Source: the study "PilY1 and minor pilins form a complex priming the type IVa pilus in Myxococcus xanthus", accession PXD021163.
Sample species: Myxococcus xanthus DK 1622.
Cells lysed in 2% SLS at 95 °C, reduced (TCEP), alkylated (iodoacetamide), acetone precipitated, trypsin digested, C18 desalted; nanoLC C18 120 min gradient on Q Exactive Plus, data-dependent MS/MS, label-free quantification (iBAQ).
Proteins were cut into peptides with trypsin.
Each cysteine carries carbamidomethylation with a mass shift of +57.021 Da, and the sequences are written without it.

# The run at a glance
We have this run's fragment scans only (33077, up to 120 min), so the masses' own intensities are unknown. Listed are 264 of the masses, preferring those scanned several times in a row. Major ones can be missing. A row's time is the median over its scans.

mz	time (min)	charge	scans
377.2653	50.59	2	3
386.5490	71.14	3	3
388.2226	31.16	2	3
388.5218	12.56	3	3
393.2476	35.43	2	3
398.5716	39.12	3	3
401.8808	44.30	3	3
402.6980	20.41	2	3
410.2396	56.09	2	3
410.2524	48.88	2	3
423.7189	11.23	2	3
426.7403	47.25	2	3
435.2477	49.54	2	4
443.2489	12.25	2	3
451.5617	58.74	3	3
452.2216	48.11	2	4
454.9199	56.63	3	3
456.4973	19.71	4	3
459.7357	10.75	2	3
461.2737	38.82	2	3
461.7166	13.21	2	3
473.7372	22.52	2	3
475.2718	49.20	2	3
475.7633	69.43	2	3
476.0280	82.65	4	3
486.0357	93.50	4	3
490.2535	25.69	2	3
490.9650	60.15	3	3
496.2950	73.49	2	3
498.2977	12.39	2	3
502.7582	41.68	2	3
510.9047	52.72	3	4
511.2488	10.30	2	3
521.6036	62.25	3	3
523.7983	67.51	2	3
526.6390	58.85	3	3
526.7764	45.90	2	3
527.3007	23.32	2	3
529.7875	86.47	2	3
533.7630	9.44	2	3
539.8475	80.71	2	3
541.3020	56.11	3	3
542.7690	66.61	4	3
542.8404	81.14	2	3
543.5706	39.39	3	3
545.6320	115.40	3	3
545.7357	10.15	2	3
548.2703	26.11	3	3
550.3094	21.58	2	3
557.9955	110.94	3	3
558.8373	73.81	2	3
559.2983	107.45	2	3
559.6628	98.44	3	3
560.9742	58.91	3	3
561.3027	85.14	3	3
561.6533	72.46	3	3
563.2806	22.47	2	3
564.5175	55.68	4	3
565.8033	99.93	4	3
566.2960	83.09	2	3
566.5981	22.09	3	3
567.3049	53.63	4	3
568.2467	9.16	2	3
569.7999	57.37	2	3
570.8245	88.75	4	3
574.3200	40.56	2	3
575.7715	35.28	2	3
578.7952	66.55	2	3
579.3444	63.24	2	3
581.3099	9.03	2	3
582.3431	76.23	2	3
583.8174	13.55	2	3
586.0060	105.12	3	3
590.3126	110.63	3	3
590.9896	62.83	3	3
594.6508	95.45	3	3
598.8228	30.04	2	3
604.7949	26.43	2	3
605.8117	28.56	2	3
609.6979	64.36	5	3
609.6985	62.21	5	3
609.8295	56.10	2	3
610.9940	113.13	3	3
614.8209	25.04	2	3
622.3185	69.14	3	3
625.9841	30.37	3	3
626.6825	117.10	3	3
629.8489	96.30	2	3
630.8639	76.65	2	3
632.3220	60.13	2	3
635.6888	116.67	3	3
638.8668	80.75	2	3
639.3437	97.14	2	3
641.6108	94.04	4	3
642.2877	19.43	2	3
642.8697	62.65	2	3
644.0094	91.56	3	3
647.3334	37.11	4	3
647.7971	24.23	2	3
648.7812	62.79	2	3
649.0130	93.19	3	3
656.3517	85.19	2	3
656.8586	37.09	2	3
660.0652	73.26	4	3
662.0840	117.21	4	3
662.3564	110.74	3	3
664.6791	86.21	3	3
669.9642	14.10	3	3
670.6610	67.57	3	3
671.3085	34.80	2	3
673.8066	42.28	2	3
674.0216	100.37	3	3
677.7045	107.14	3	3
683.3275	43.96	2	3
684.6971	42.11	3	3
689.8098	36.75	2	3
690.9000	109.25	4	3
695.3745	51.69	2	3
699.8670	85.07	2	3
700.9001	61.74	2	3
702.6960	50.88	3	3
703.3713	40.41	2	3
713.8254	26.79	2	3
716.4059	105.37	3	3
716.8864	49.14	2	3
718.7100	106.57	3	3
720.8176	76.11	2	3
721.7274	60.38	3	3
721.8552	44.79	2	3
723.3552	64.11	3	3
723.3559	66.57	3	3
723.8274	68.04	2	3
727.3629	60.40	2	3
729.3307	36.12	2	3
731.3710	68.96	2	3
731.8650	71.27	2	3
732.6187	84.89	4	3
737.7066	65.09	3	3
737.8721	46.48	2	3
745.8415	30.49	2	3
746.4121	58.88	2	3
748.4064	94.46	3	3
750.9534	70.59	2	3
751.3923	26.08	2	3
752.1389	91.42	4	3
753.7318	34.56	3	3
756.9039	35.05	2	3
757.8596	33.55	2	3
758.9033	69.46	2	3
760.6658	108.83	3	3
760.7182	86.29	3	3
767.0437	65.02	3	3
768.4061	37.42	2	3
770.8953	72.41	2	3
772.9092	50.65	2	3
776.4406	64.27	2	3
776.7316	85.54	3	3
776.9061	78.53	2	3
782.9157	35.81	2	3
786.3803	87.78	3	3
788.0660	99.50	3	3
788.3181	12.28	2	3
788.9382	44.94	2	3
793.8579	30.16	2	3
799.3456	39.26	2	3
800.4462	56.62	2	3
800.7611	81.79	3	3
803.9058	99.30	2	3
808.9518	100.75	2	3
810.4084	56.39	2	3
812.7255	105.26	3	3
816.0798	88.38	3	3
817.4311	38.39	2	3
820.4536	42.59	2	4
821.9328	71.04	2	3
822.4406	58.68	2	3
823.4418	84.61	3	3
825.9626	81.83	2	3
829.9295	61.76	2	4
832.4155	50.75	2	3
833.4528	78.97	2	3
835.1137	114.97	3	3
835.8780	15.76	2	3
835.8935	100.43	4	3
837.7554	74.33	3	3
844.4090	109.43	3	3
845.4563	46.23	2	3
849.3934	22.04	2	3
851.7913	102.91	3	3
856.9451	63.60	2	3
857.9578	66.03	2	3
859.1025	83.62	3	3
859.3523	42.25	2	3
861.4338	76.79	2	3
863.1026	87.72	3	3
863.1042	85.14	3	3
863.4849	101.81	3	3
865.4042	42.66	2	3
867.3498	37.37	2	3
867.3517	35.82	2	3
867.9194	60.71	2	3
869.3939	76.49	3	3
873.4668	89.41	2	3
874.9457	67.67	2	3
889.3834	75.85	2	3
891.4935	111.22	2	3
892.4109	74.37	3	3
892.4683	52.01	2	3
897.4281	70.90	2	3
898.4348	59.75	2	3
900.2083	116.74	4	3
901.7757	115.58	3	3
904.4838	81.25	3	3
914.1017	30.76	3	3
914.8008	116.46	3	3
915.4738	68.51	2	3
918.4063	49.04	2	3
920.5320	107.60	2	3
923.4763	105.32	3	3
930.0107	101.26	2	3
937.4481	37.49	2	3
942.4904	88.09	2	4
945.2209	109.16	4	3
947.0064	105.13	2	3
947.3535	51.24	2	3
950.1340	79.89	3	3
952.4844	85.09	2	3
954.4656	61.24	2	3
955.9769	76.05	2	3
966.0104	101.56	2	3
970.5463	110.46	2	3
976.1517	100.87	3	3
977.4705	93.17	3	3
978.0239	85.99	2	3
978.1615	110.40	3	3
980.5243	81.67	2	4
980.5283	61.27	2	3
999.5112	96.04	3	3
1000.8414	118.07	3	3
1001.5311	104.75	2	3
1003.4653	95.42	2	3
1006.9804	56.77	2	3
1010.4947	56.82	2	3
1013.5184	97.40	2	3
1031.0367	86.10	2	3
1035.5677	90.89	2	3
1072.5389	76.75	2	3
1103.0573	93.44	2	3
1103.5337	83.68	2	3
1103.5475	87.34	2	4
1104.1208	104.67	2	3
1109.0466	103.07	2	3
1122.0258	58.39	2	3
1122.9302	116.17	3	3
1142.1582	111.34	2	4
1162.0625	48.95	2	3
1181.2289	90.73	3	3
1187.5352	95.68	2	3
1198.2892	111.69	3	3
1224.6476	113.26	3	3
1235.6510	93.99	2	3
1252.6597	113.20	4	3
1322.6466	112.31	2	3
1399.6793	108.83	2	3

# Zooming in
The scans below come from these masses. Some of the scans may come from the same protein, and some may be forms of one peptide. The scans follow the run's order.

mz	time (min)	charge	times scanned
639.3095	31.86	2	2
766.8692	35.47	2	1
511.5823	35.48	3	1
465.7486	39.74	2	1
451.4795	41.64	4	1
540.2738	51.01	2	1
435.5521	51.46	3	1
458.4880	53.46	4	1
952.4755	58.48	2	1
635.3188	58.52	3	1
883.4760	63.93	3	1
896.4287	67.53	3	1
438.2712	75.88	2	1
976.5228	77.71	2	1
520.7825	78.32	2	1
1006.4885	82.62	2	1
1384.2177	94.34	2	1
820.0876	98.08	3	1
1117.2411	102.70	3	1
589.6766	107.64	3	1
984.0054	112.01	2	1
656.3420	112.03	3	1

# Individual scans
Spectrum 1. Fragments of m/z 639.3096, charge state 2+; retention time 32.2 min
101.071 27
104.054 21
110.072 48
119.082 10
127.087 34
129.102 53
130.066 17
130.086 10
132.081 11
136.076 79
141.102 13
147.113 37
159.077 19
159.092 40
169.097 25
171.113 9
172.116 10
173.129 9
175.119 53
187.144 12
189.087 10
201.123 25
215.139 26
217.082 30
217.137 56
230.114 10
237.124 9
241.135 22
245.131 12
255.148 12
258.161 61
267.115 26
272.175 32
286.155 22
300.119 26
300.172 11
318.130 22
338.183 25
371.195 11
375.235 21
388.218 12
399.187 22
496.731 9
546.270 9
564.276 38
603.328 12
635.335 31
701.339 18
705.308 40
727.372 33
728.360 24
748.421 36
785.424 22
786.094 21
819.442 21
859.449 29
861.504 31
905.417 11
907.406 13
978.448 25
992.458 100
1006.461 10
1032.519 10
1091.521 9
Interpreted peaks:
110.072,imm H
136.076,imm Y
159.092,imm W
175.119,y1
258.161,a2
286.155,b2
338.183,y2
496.731,y8++
546.270,y9++
564.276,y4
701.339,y5
992.458,y8
1091.521,y9
Proposed peptides:
1. WVGAYHPEYR - 99%
Another precursor seems to contribute: SETVIISTGATAK, charge 2, m/z 639.35; its peaks: y1 147.113, b2 217.082, b3 318.130, y7 635.335, y8 748.421, y9 861.504

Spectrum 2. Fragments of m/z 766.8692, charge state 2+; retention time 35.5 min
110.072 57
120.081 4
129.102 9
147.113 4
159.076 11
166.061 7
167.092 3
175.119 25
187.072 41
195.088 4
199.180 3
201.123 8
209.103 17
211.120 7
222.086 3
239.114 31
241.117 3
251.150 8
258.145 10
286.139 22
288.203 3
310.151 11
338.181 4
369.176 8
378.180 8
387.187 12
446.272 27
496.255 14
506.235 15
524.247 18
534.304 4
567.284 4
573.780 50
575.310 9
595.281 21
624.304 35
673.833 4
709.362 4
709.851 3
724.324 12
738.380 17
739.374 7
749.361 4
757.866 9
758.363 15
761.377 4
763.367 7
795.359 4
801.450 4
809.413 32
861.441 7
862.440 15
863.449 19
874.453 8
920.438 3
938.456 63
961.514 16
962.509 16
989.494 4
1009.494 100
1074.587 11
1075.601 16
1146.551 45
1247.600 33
Interpreted peaks:
110.072,imm H
159.076,a2
175.119,y1
187.072,b2
201.123,int(VT)
209.103,int(HA)
211.120,int(TH-CO)
239.114,int(TH)
258.145,a3
286.139,b3
288.203,y2
310.151,int(THA)
338.181,int(VTH)
369.176,b4-H2O
387.187,b4
446.272,y4
506.235,b5-H2O
524.247,b5
567.284,a6
573.780,y10++
575.310,y5
595.281,b6
624.304,y11++
673.833,y12++
709.362,y13++
724.324,b7
738.380,y6
757.866,prec-H2O++
758.363,prec-NH3++
795.359,b8
809.413,y7
920.438,y8-H2O
938.456,y8
1009.494,y9
1146.551,y10
1247.600,y11
Proposed peptides:
1. DAVTHAEAYEGTLR - 99%

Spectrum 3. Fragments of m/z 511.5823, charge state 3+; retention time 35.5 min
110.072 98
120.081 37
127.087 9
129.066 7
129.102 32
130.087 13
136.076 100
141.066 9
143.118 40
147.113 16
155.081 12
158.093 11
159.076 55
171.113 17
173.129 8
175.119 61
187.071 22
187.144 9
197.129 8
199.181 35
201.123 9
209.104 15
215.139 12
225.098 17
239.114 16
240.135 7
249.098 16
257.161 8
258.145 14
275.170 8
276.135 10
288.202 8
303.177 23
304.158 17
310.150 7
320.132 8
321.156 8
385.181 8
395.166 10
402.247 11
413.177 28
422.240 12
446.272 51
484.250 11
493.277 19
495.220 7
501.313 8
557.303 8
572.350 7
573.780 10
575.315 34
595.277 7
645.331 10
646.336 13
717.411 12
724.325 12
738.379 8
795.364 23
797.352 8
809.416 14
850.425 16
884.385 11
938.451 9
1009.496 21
Same neutral mass as scan 2, at another charge and at about the same time. Recurring here: that scan's y2, y4, y5, y6, y7, y8, y9 and y10++.
Interpreted peaks:
110.072,imm H
136.076,imm Y
143.118,int(AV-CO)
158.093,y1-NH3
159.076,a2
171.113,int(AV)
173.129,int(VT-CO)
175.119,y1
187.071,b2
187.144,int(TL-CO)
197.129,int(TL-H2O)
201.123,int(VT)
209.104,int(HA)
215.139,int(TL)
239.114,int(TH)
258.145,a3
288.202,y2
310.150,int(THA)
446.272,y4
557.303,y5-H2O
573.780,y10++
575.315,y5
595.277,b6
724.325,b7
738.379,y6
795.364,b8
809.416,y7
938.451,y8
1009.496,y9
Proposed peptides:
1. DAVTHAEAYEGTLR - 99%

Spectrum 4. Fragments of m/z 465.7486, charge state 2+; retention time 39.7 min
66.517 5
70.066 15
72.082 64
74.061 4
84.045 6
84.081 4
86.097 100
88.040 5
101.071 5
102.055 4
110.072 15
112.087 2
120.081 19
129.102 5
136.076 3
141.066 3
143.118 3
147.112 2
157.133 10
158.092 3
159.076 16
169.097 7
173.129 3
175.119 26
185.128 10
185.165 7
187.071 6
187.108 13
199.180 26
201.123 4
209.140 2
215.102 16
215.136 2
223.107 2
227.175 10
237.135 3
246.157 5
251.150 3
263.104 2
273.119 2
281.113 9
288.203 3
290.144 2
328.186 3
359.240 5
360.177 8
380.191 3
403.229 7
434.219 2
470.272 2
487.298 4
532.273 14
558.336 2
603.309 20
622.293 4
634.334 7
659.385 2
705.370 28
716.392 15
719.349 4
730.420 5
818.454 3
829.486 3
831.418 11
Interpreted peaks:
72.082,imm V
84.045,imm E-H2O
86.097,imm L/I
88.040,imm D
102.055,imm E
112.087,imm R-NH3
157.133,int(LA-CO)
158.092,y1-NH3
175.119,y1
185.128,int(LA)
187.108,a2
215.102,b2
273.119,y2-NH3
290.144,y2
328.186,b3
403.229,y3
532.273,y4
603.309,y5
716.392,y6
831.418,y7
Proposed peptides:
1. VDLAEIDR - 99%
Another precursor seems to contribute: LLATVCVR, charge 2, m/z 466.27; its peaks: b2 227.175, y3 434.219, y5 634.334, y6 705.370, y7 818.454

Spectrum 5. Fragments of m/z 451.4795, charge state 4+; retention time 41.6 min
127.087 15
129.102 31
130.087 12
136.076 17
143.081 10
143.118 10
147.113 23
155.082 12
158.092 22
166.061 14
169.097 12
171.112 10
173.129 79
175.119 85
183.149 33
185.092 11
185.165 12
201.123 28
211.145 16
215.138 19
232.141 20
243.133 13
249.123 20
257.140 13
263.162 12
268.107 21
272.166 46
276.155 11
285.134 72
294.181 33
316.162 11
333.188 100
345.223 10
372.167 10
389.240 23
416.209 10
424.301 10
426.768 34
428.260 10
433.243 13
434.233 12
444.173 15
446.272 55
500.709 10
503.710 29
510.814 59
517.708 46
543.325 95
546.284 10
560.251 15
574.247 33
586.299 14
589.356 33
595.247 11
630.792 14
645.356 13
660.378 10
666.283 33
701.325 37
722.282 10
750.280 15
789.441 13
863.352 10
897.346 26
Interpreted peaks:
158.092,y1-NH3
175.119,y1
183.149,int(LP-CO)
211.145,int(LP)
215.138,int(LT)
232.141,y2
257.140,a2
263.162,y5-H2O++
272.166,y5++
285.134,b2
316.162,y3-NH3
333.188,y3
372.167,b3
428.260,y4-H2O
434.233,y11+++
446.272,y4
517.708,b8++
543.325,y5
574.247,b9++
630.792,b10++
897.346,b7
Proposed peptides:
1. FHSMCPHHLLPLTGR - 99%
Another precursor seems to contribute: GVHDADAVSILEK, charge 3, m/z 451.91; its peaks: y1 147.113, y2 276.155, y3 389.240, y5 589.356, b6 595.247, b7 666.283

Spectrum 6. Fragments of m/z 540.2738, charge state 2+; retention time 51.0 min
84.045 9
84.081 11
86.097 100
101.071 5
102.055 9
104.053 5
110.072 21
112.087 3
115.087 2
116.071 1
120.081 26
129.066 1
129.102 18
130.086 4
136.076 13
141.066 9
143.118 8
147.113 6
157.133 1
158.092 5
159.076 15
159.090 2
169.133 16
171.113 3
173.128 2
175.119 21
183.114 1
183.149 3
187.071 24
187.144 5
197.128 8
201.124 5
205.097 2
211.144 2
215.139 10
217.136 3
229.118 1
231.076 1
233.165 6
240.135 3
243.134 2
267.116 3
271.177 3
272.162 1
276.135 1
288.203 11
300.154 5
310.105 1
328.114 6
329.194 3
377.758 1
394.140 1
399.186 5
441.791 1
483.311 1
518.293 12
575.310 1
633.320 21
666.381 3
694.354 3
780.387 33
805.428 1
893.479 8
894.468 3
Interpreted peaks:
84.045,imm E-H2O
86.097,imm L/I
102.055,imm E
112.087,imm R-NH3
120.081,imm F
158.092,y1-NH3
159.076,a2
175.119,y1
187.071,b2
215.139,int(EI-CO)
243.134,int(EI)
271.177,y2-NH3
272.162,a3
288.203,y2
300.154,b3
518.293,y4
633.320,y5
780.387,y6
893.479,y7
Proposed peptides:
1. GEIFDTELR - 99%

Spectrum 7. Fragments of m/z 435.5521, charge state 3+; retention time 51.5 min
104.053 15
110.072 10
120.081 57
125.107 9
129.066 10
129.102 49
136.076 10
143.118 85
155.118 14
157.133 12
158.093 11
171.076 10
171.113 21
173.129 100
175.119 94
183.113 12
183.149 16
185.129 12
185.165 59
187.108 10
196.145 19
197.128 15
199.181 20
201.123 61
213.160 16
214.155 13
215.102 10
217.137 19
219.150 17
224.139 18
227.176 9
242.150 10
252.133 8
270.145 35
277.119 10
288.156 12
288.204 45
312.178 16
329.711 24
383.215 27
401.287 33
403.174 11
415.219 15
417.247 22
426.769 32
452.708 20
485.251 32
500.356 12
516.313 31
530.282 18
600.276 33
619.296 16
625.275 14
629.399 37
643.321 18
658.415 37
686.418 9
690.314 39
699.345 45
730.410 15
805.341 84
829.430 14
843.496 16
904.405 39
Interpreted peaks:
110.072,imm H
120.081,imm F
158.093,y1-NH3
173.129,a2
175.119,y1
183.113,b2-H2O
201.123,b2
270.145,b3-H2O
288.156,b3
312.178,y2
383.215,y3
403.174,y6++
415.219,int(SLVD)
452.708,y7++
530.282,y4
690.314,y5
805.341,y6
904.405,y7
Proposed peptides:
1. LSSLVDCFAHR - 99%

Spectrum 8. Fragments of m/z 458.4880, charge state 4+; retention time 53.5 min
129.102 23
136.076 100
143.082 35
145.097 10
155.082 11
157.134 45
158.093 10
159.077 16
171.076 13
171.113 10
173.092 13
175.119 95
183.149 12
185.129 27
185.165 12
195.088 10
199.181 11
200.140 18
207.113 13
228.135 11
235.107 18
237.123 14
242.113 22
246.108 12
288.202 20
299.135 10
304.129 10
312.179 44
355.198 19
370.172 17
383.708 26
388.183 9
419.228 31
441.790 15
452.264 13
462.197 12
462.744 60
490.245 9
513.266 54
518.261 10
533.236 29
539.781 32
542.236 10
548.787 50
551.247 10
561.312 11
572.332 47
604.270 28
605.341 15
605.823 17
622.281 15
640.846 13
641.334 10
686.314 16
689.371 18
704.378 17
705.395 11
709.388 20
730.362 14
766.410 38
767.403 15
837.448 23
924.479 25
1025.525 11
Interpreted peaks:
136.076,imm Y
143.082,b2
145.097,int(AT-CO)
155.082,int(AT-H2O)
157.134,int(AL-CO)
158.093,y1-NH3
159.077,int(AS)
173.092,int(AT)
175.119,y1
185.129,int(AL)
195.088,int(GH)
207.113,int(YA-CO)
235.107,int(YA)
246.108,int(SGT)
312.179,y2
355.198,y5++
370.172,b5-H2O
383.708,y6++
388.183,b5
419.228,y7++
462.744,y8++
513.266,y9++
533.236,b6-H2O
539.781,y10-H2O++
548.787,y10++
551.247,b6
572.332,y4
604.270,b7-H2O
622.281,b7
640.846,y12++
709.388,y5
766.410,y6
837.448,y7
924.479,y8
1025.525,y9
Proposed peptides:
1. AASGTYALATSAGHIFHR - 99%

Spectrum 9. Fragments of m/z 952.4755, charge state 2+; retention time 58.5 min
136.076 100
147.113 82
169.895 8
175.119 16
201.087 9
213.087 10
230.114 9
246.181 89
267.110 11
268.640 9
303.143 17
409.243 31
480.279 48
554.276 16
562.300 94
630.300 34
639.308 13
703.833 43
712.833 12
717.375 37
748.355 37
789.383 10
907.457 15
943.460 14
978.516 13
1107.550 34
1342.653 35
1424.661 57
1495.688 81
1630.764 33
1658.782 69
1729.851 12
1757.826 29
Interpreted peaks:
136.076,imm Y
147.113,y1
201.087,int(AE)
246.181,y2
303.143,b2-NH3
409.243,y3
480.279,y4
554.276,b9++
562.300,b4
639.308,b11-H2O++
703.833,b12-H2O++
712.833,b12++
748.355,b13++
789.383,b6-NH3
907.457,b7
943.460,prec-H2O++
978.516,b8
1107.550,b9
1342.653,y12
1424.661,b12
1495.688,b13
1630.764,a14
1658.782,b14
1757.826,b15
Proposed peptides:
1. YRLEPFTAESTEAYVK - 99%

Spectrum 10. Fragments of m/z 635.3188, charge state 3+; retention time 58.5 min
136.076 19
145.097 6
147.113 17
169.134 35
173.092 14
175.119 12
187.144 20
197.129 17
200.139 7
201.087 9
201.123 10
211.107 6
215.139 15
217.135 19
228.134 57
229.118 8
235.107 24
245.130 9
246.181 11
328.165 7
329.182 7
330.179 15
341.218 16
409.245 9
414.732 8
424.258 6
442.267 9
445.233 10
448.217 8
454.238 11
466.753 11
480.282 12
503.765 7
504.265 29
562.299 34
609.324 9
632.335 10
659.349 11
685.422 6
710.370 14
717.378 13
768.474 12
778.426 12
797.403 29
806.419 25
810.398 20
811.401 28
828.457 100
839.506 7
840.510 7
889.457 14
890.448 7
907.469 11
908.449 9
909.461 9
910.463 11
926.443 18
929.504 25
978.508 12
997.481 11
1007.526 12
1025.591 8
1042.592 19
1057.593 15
The same neutral mass as scan 9, at another charge and at about the same time. Recurring here: that scan's b4, b7, b8, y1, y2, y3 and y4.
Interpreted peaks:
136.076,imm Y
147.113,y1
246.181,y2
330.179,b5++
409.245,y3
445.233,b7-H2O++
454.238,b7++
480.282,y4
562.299,b4
609.324,y5
659.349,b5
710.370,y6
778.426,a6
797.403,y7
806.419,b6
889.457,b7-H2O
890.448,b7-NH3
907.469,b7
926.443,y8
978.508,b8
997.481,y9
Proposed peptides:
1. YRLEPFTAESTEAYVK - 99%
Another precursor seems to contribute: INLTPVAISEGR, charge 2, m/z 635.36; its peaks: y1 175.119, b2 228.134, b3 341.218, b4 442.267, y4 448.217, y6 632.335, y8 828.457, y9 929.504, y10 1042.592

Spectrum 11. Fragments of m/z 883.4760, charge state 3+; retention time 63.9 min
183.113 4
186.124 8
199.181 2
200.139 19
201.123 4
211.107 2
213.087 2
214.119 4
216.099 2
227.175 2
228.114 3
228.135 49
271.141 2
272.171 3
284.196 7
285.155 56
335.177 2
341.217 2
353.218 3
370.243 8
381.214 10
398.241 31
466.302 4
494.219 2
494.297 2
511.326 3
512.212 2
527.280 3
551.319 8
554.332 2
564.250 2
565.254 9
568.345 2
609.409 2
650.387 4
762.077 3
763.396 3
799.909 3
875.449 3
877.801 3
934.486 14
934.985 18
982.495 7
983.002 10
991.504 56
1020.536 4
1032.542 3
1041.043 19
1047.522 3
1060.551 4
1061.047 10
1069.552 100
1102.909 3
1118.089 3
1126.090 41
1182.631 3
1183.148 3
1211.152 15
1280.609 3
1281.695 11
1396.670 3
Interpreted peaks:
186.124,int(VN-CO)
199.181,int(LL-CO)
200.139,a2
211.107,b2-NH3
214.119,int(VN)
216.099,int(NT)
227.175,int(LL)
228.135,b2
271.141,int(GVN)
272.171,y2
284.196,int(LGL)
285.155,b3
341.217,int(GLLG)
370.243,a4
381.214,b4-NH3
398.241,b4
494.297,b5-NH3
511.326,b5
551.319,b6-NH3
568.345,b6
650.387,b7-NH3
799.909,y16++
875.449,y18-NH3++
877.801,prec-NH3+++
934.486,y19++
934.985,y19++ isotope
982.495,y20-H2O++
983.002,y20-NH3++
991.504,y20++
1032.542,y21-NH3++
1041.043,y21++
1060.551,y22-H2O++
1061.047,y22-NH3++
1069.552,y22++
1126.090,y23++
1182.631,y24++
1211.152,y25++
Proposed peptides:
1. NLGLLGVNTPAGQAAERPSASASTLPR - 90%

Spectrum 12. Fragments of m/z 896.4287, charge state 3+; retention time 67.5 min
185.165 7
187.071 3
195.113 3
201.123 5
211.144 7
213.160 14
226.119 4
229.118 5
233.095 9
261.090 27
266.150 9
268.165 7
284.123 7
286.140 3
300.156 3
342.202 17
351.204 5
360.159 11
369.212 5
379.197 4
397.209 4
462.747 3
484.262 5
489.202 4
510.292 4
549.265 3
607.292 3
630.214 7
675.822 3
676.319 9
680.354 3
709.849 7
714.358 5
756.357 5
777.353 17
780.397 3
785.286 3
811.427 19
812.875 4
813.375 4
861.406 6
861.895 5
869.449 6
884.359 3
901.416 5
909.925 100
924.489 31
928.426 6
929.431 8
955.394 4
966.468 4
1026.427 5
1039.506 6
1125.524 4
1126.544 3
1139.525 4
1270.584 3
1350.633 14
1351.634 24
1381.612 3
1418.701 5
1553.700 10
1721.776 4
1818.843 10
Interpreted peaks:
187.071,int(EG)
195.113,int(PP)
201.123,int(EV-CO)
211.144,int(PI)
226.119,int(APG)
229.118,int(EV)
233.095,a2
261.090,b2
266.150,int(PPA)
268.165,int(GPI)
284.123,int(EGP)
286.140,int(VEG)
360.159,b3
397.209,int(EGPI)
462.747,y8++
484.262,y4
489.202,b4
549.265,int(PPAPGE)
714.358,y6
756.357,b7
777.353,y14++
812.875,y15++
813.375,y15++ isotope
861.406,y16++
869.449,b8
901.416,y17-NH3++
909.925,y17++
924.489,y8
966.468,y18++
1039.506,y9
1270.584,y11
1381.612,y12-H2O
1553.700,y14
1721.776,y16
1818.843,y17
Proposed peptides:
1. MEVEGPILPPAPGECADPITEHTAR - 99%
Another precursor seems to contribute: ALDINQLAAVDGYDCR, charge 2, m/z 897.43; its peaks: b3 300.156, y6 785.286, y7 884.359, y8 955.394, y9 1026.427

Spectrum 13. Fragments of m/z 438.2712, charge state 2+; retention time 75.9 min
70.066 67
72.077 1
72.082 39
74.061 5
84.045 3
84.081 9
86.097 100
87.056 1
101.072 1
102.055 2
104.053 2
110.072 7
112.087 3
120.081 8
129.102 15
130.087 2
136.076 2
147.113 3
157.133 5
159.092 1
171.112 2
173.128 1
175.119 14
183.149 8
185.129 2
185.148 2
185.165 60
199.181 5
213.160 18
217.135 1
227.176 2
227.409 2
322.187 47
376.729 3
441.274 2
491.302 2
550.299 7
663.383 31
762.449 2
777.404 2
Interpreted peaks:
72.082,imm V
86.097,imm L/I
112.087,imm R-NH3
120.081,imm F
175.119,y1
185.165,a2
199.181,int(LL-CO)
213.160,b2
227.176,int(LL)
322.187,y2
550.299,y4
663.383,y5
762.449,y6
Proposed peptides:
1. LVLLDFR - 99%

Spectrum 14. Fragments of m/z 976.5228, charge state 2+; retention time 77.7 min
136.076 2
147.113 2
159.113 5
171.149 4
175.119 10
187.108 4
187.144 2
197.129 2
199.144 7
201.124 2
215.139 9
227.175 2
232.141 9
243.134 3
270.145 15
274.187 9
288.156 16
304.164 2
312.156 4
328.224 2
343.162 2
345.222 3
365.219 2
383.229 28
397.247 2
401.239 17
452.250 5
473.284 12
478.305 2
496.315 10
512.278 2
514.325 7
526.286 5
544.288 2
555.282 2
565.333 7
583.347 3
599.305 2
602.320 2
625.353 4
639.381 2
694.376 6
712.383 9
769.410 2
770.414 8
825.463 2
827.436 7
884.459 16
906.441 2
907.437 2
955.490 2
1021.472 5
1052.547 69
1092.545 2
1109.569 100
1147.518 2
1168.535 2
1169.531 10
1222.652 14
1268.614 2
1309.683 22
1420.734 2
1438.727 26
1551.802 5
Interpreted peaks:
159.113,a2
175.119,y1
187.108,b2
187.144,int(TL-CO)
197.129,int(TL-H2O)
201.124,int(VT)
215.139,int(TL)
227.175,int(LI)
232.141,y2
243.134,int(IE)
270.145,b3-H2O
288.156,b3
328.224,int(TLI)
345.222,y3
383.229,b4-H2O
401.239,b4
473.284,y5
496.315,b5-H2O
514.325,b5
555.282,y13++
602.320,y6
625.353,b6-H2O
712.383,b7-H2O
770.414,y8
825.463,b8-H2O
827.436,y9
884.459,y10
955.490,y11
1052.547,y12
1092.545,y13-NH3
1109.569,y13
1222.652,y14
1309.683,y15
1420.734,y16-H2O
1438.727,y16
1551.802,y17
Proposed peptides:
1. SVTLIESLGPAGGPAEGALGR - 99%

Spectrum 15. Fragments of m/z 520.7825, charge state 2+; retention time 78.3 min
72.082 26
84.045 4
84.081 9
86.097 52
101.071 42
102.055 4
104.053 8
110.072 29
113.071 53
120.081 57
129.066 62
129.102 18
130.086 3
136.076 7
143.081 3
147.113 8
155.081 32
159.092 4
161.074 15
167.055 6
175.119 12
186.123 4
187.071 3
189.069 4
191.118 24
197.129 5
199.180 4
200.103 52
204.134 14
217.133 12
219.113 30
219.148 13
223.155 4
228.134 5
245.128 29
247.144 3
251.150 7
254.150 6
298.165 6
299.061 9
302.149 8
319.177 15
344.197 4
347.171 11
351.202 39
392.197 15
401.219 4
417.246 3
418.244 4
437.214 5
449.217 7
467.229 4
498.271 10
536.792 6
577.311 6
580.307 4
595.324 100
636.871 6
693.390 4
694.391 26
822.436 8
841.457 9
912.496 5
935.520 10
Interpreted peaks:
72.082,imm V
84.081,imm K-NH3
101.071,a2
120.081,imm F
129.066,b2
129.102,y1-H2O
130.086,y1-NH3
143.081,int(AA)
147.113,y1
186.123,y2-H2O
191.118,int(AF-CO)
197.129,int(VP)
200.103,b3
204.134,y2
217.133,int(PF-CO)
219.113,int(AF)
219.148,int(FV-CO)
245.128,int(PF)
247.144,int(FV)
298.165,y5++
319.177,a4
344.197,int(FVP)
347.171,b4
351.202,y3
392.197,int(PFF)
449.217,int(PFFG)
498.271,y4
595.324,y5
694.391,y6
841.457,y7
912.496,y8
Proposed peptides:
1. GAAFVPFFGK - 99%
Another precursor seems to contribute: GMGELHLEIYIER, charge 3, m/z 520.60; its peaks: y1 175.119, b2 189.069, y3 417.246, y4 580.307, y5 693.390, y6 822.436, y7 935.520

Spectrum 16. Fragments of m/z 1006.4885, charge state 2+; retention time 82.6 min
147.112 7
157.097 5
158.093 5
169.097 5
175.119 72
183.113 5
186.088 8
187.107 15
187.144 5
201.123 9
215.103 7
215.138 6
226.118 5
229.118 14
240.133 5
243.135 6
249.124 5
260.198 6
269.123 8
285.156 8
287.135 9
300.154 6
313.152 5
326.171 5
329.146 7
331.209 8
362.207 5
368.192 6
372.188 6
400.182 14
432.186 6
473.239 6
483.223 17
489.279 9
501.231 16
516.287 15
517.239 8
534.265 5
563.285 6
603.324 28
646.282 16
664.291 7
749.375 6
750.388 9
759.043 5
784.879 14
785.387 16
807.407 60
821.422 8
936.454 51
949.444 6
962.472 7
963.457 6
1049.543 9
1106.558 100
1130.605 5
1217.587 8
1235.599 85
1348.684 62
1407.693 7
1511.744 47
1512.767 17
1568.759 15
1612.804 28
Interpreted peaks:
157.097,int(VG)
158.093,y1-NH3
175.119,y1
186.088,int(GQ)
187.107,a2
215.103,b2
215.138,int(LE-CO)
243.135,int(LE)
285.156,int(QGV)
287.135,int(GGAT)
300.154,int(LEG)
329.146,b4
331.209,y3
372.188,a5
400.182,b5
473.239,a6
483.223,b6-H2O
501.231,b6
516.287,y5
603.324,y6
646.282,b7-H2O
664.291,b7
750.388,y7
807.407,y8
936.454,y9
1049.543,y10
1106.558,y11
1217.587,y12-H2O
1235.599,y12
1348.684,y13
1511.744,y14
1612.804,y15
Proposed peptides:
1. DVGGATYLEGLEGFSGQGVR - 99%

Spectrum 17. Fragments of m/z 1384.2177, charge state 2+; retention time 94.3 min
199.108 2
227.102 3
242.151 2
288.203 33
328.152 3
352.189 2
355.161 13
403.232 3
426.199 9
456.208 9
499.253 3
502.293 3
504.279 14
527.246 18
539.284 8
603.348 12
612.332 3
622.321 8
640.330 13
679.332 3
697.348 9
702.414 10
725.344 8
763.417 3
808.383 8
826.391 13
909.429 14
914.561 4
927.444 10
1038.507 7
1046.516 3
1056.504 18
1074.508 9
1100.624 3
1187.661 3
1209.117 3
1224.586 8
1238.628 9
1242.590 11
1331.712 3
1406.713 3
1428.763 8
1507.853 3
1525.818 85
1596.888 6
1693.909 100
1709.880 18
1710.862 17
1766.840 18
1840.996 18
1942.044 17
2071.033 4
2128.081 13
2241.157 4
Interpreted peaks:
199.108,b2
227.102,int(PE)
242.151,int(ALG)
288.203,y2
328.152,b3
355.161,int(PEQ)
403.232,y3
426.199,int(PEQA)
456.208,b4
499.253,a5
504.279,y4
527.246,b5
539.284,int(PEQAL)
603.348,y5
612.332,a6
622.321,b6-H2O
640.330,b6
679.332,b7-H2O
697.348,b7
702.414,y6
763.417,y15++
808.383,b8-H2O
826.391,b8
909.429,b9-H2O
914.561,y8
927.444,b9
1046.516,a10
1056.504,b10-H2O
1074.508,b10
1100.624,y10
1187.661,y11
1224.586,b12-H2O
1242.590,b12
1331.712,y13
1428.763,y14
1525.818,y15
1596.888,y16
1693.909,y17
1840.996,y18
1942.044,y19
2071.033,y20
2128.081,y21
2241.157,y22
Proposed peptides:
1. TPEQALGETFPAPPGSSGELVVVTDLR - 99%

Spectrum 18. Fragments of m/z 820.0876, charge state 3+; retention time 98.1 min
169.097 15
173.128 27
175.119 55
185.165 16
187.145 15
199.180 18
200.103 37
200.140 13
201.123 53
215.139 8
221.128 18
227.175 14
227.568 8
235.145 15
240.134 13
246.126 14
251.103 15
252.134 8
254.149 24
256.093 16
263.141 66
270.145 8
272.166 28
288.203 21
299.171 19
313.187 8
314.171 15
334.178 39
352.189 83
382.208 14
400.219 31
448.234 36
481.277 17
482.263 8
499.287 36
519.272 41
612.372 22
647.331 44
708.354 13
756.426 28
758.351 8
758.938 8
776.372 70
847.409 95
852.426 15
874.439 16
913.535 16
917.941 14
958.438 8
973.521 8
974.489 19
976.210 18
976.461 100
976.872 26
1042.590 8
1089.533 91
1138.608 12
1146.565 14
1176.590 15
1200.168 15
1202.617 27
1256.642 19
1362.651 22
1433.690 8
Interpreted peaks:
169.097,int(PA)
173.128,a2
175.119,y1
199.180,int(II-CO)
200.103,int(AQ)
201.123,b2
227.175,int(II)
252.134,int(PAT-H2O)
254.149,b3-H2O
270.145,int(PAT)
288.203,y2
299.171,int(AQV)
313.187,int(LAQ)
314.171,int(IEA)
382.208,b4-H2O
400.219,b4
448.234,y3
481.277,b5-H2O
482.263,b5-NH3
499.287,b5
519.272,y4
612.372,b6
647.331,y5
756.426,b8
776.372,y6
847.409,y7
958.438,y8-H2O
976.461,y8
1089.533,y9
1202.617,y10
1256.642,b13
1362.651,y11
1433.690,y12
Proposed peptides:
1. SLAQVLGSPATACIIEAEQACLR - 99%

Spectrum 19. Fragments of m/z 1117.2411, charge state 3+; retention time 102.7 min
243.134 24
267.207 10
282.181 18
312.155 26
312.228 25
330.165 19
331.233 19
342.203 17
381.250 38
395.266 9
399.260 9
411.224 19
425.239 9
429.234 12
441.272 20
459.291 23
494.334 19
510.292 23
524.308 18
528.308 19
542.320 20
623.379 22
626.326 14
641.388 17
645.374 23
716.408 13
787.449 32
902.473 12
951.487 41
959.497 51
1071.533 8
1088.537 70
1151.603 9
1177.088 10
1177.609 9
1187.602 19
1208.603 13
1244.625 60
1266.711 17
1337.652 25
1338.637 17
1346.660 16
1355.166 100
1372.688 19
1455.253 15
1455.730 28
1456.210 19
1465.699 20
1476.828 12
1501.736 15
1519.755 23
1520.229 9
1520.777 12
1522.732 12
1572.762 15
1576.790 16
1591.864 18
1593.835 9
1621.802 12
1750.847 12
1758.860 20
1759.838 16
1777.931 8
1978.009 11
Interpreted peaks:
243.134,int(LE)
312.155,int(LES-H2O)
312.228,b3
330.165,int(LES)
331.233,y3
342.203,int(VLE)
429.234,int(VLES)
441.272,b4
459.291,y4
510.292,b5-H2O
528.308,b5
623.379,b6-H2O
626.326,int(PSGDRL)
641.388,b6
645.374,y5
716.408,y6
787.449,y7
902.473,y8
959.497,y9
1088.537,y10
1177.088,y21++
1187.602,y11
1244.625,y12
1266.711,b12
1346.660,y25-NH3++
1355.166,y25++
1372.688,y13
1455.253,y27++
1476.828,b14
1501.736,y14
1519.755,y28++
1572.762,y15
1591.864,b15
1758.860,y16
1777.931,b16
1978.009,b18
Proposed peptides:
1. VVLESLPSGDRLPLDWAEQGVEGDAAWQALK - 99%

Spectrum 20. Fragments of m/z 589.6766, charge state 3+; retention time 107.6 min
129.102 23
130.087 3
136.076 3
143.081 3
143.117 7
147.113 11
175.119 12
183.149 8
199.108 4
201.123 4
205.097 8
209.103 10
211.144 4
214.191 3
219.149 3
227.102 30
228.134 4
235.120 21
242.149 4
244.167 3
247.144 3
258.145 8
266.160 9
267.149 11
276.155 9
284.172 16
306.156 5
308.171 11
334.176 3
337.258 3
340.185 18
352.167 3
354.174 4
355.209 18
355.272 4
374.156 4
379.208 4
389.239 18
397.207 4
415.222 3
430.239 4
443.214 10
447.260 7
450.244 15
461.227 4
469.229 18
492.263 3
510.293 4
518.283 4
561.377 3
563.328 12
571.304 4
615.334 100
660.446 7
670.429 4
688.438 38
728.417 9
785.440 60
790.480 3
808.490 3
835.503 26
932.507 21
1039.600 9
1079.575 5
Interpreted peaks:
129.102,y1-H2O
130.087,y1-NH3
147.113,y1
183.149,int(LP-CO)
199.108,int(PE-CO)
201.123,int(IS)
205.097,int(FG)
211.144,int(LP)
214.191,a2
219.149,int(FV-CO)
227.102,int(PE)
247.144,int(FV)
258.145,y2-H2O
276.155,y2
308.171,y5++
334.176,int(SFV)
337.258,b3-H2O
340.185,int(LPE)
352.167,int(FFG)
355.272,b3
389.239,y3
397.207,int(GLPE)
447.260,int(ISFV)
469.229,int(PEIE)
518.283,y4
615.334,y5
660.446,a6
670.429,b6-H2O
688.438,b6
728.417,y6
785.440,y7
835.503,b7
932.507,y8
1039.600,b9
1079.575,y9
Proposed peptides:
1. KLISFVFFGLPEIEK - 99%

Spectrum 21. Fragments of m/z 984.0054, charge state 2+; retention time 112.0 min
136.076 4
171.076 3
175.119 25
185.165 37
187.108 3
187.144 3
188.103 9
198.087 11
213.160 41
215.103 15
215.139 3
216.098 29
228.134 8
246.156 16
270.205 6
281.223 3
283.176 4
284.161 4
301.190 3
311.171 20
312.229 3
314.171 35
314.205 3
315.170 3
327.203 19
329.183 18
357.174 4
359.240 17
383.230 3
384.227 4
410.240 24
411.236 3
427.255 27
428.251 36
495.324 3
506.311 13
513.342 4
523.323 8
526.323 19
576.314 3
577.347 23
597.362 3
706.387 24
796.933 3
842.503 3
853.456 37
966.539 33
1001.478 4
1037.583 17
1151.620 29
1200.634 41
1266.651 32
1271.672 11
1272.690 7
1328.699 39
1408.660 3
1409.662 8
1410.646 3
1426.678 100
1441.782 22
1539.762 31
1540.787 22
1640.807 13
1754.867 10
Interpreted peaks:
175.119,y1
185.165,a2
187.144,int(TL-CO)
188.103,int(NT-CO)
198.087,int(NT-H2O)
213.160,b2
215.139,int(TL)
216.098,int(NT)
228.134,int(IN)
246.156,y2
311.171,int(INT-H2O)
327.203,b3
329.183,int(INT)
359.240,y3
410.240,b4-H2O
428.251,b4
506.311,y4
523.323,b5-H2O
576.314,y10++
577.347,y5
706.387,y6
853.456,y7
966.539,y8
1001.478,b9
1037.583,y9
1151.620,y10
1266.651,y11
1408.660,y12-H2O
1409.662,y12-NH3
1426.678,y12
1539.762,y13
1640.807,y14
1754.867,y15
Proposed peptides:
1. VINTLCDNALFEAFLAR - 99%

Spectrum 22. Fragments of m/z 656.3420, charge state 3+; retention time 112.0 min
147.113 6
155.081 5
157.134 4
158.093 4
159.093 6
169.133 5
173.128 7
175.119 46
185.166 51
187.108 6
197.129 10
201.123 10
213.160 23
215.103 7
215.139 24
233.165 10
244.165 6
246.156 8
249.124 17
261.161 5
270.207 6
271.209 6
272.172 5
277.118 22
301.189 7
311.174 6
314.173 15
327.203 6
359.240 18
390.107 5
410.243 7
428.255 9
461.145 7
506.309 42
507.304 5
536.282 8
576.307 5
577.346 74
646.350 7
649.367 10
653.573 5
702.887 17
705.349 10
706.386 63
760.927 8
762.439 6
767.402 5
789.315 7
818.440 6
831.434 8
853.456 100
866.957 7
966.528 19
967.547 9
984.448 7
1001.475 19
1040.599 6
The same neutral mass as scan 21, in a different charge state and at about the same time. Shared peaks include scan 21's b9, y1, y2, y3, y4, y5, y6 and y7.
Interpreted peaks:
158.093,y1-NH3
175.119,y1
185.166,a2
197.129,int(TL-H2O)
213.160,b2
215.139,int(TL)
233.165,int(LF-CO)
246.156,y2
249.124,int(FE-CO)
261.161,int(LF)
277.118,int(FE)
327.203,b3
359.240,y3
390.107,int(CDN)
410.243,b4-H2O
461.145,int(CDNA)
506.309,y4
577.346,y5
706.386,y6
853.456,y7
984.448,b9-NH3
1001.475,b9
Proposed peptides:
1. VINTLCDNALFEAFLAR - 99%

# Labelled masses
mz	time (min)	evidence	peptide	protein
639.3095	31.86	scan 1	WVGAYHPEYR	Peptidase, S8 (Subtilisin) family (Q1CZR8)
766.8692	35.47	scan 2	DAVTHAEAYEGTLR	GTP cyclohydrolase I (Q1D858)
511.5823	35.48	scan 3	DAVTHAEAYEGTLR	GTP cyclohydrolase I (Q1D858)
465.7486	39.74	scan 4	VDLAEIDR	General secretion pathway protein A (Q1D0C1)
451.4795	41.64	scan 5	FHSMCPHHLLPLTGR	GTP cyclohydrolase I (Q1D858)
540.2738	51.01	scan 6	GEIFDTELR	Peptidase, S8 (Subtilisin) family (Q1CZR8)
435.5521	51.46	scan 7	LSSLVDCFAHR	GTP cyclohydrolase I (Q1D858)
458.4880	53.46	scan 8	AASGTYALATSAGHIFHR	Peptidase, S8 (Subtilisin) family (Q1CZR8)
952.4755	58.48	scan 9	YRLEPFTAESTEAYVK	General secretion pathway protein A (Q1D0C1)
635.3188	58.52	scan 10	YRLEPFTAESTEAYVK	General secretion pathway protein A (Q1D0C1)
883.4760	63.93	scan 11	NLGLLGVNTPAGQAAERPSASASTLPR	General secretion pathway protein A (Q1D0C1)
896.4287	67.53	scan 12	MEVEGPILPPAPGECADPITEHTAR	Bacterial lipid A biosynthesis acyltransferase (Q1CWF1)
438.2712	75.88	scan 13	LVLLDFR	Hydrolase, alpha/beta fold family (Q1CZR4)
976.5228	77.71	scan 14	SVTLIESLGPAGGPAEGALGR	Hydrolase, alpha/beta fold family (Q1CZR4)
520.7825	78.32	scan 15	GAAFVPFFGK	Bacterial lipid A biosynthesis acyltransferase (Q1CWF1)
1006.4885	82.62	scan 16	DVGGATYLEGLEGFSGQGVR	Peptidase, S8 (Subtilisin) family (Q1CZR8)
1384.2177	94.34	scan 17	TPEQALGETFPAPPGSSGELVVVTDLR	GTP cyclohydrolase I (Q1D858)
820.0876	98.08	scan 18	SLAQVLGSPATACIIEAEQACLR	GTP cyclohydrolase I (Q1D858)
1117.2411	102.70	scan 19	VVLESLPSGDRLPLDWAEQGVEGDAAWQALK	Bacterial lipid A biosynthesis acyltransferase (Q1CWF1)
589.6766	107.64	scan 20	KLISFVFFGLPEIEK	General secretion pathway protein A (Q1D0C1)
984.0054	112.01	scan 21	VINTLCDNALFEAFLAR	General secretion pathway protein A (Q1D0C1)
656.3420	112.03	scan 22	VINTLCDNALFEAFLAR	General secretion pathway protein A (Q1D0C1)

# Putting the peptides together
- Scans 1, 6, 8 and 16: 4 peptides of Peptidase, S8 (Subtilisin) family (MXAN_5970, Q1CZR8). These scans cover residues 67-84, 222-231 and 325-353 of its 768 residues.
- Scans 2, 3, 5, 7, 17 and 18: 5 peptides of GTP cyclohydrolase I (MXAN_2955, Q1D858). These scans cover residues 43-84, 101-111, 125-147 and 155-168 of its 185 residues.
- Scans 4, 9, 10, 11, 20, 21 and 22: 5 peptides of General secretion pathway protein A (MXAN_5765, Q1D0C1). These scans cover residues 160-174, 190-205, 236-252, 267-293 and 299-306 of its 314 residues.
- Scans 12, 15 and 19: 3 peptides of Bacterial lipid A biosynthesis acyltransferase (MXAN_7159, Q1CWF1). These scans cover residues 121-151, 242-251 and 287-311 of its 361 residues.
- Scans 13 and 14: 2 peptides of Hydrolase, alpha/beta fold family (MXAN_5974, Q1CZR4). These scans cover residues 56-62 and 122-142 of its 284 residues.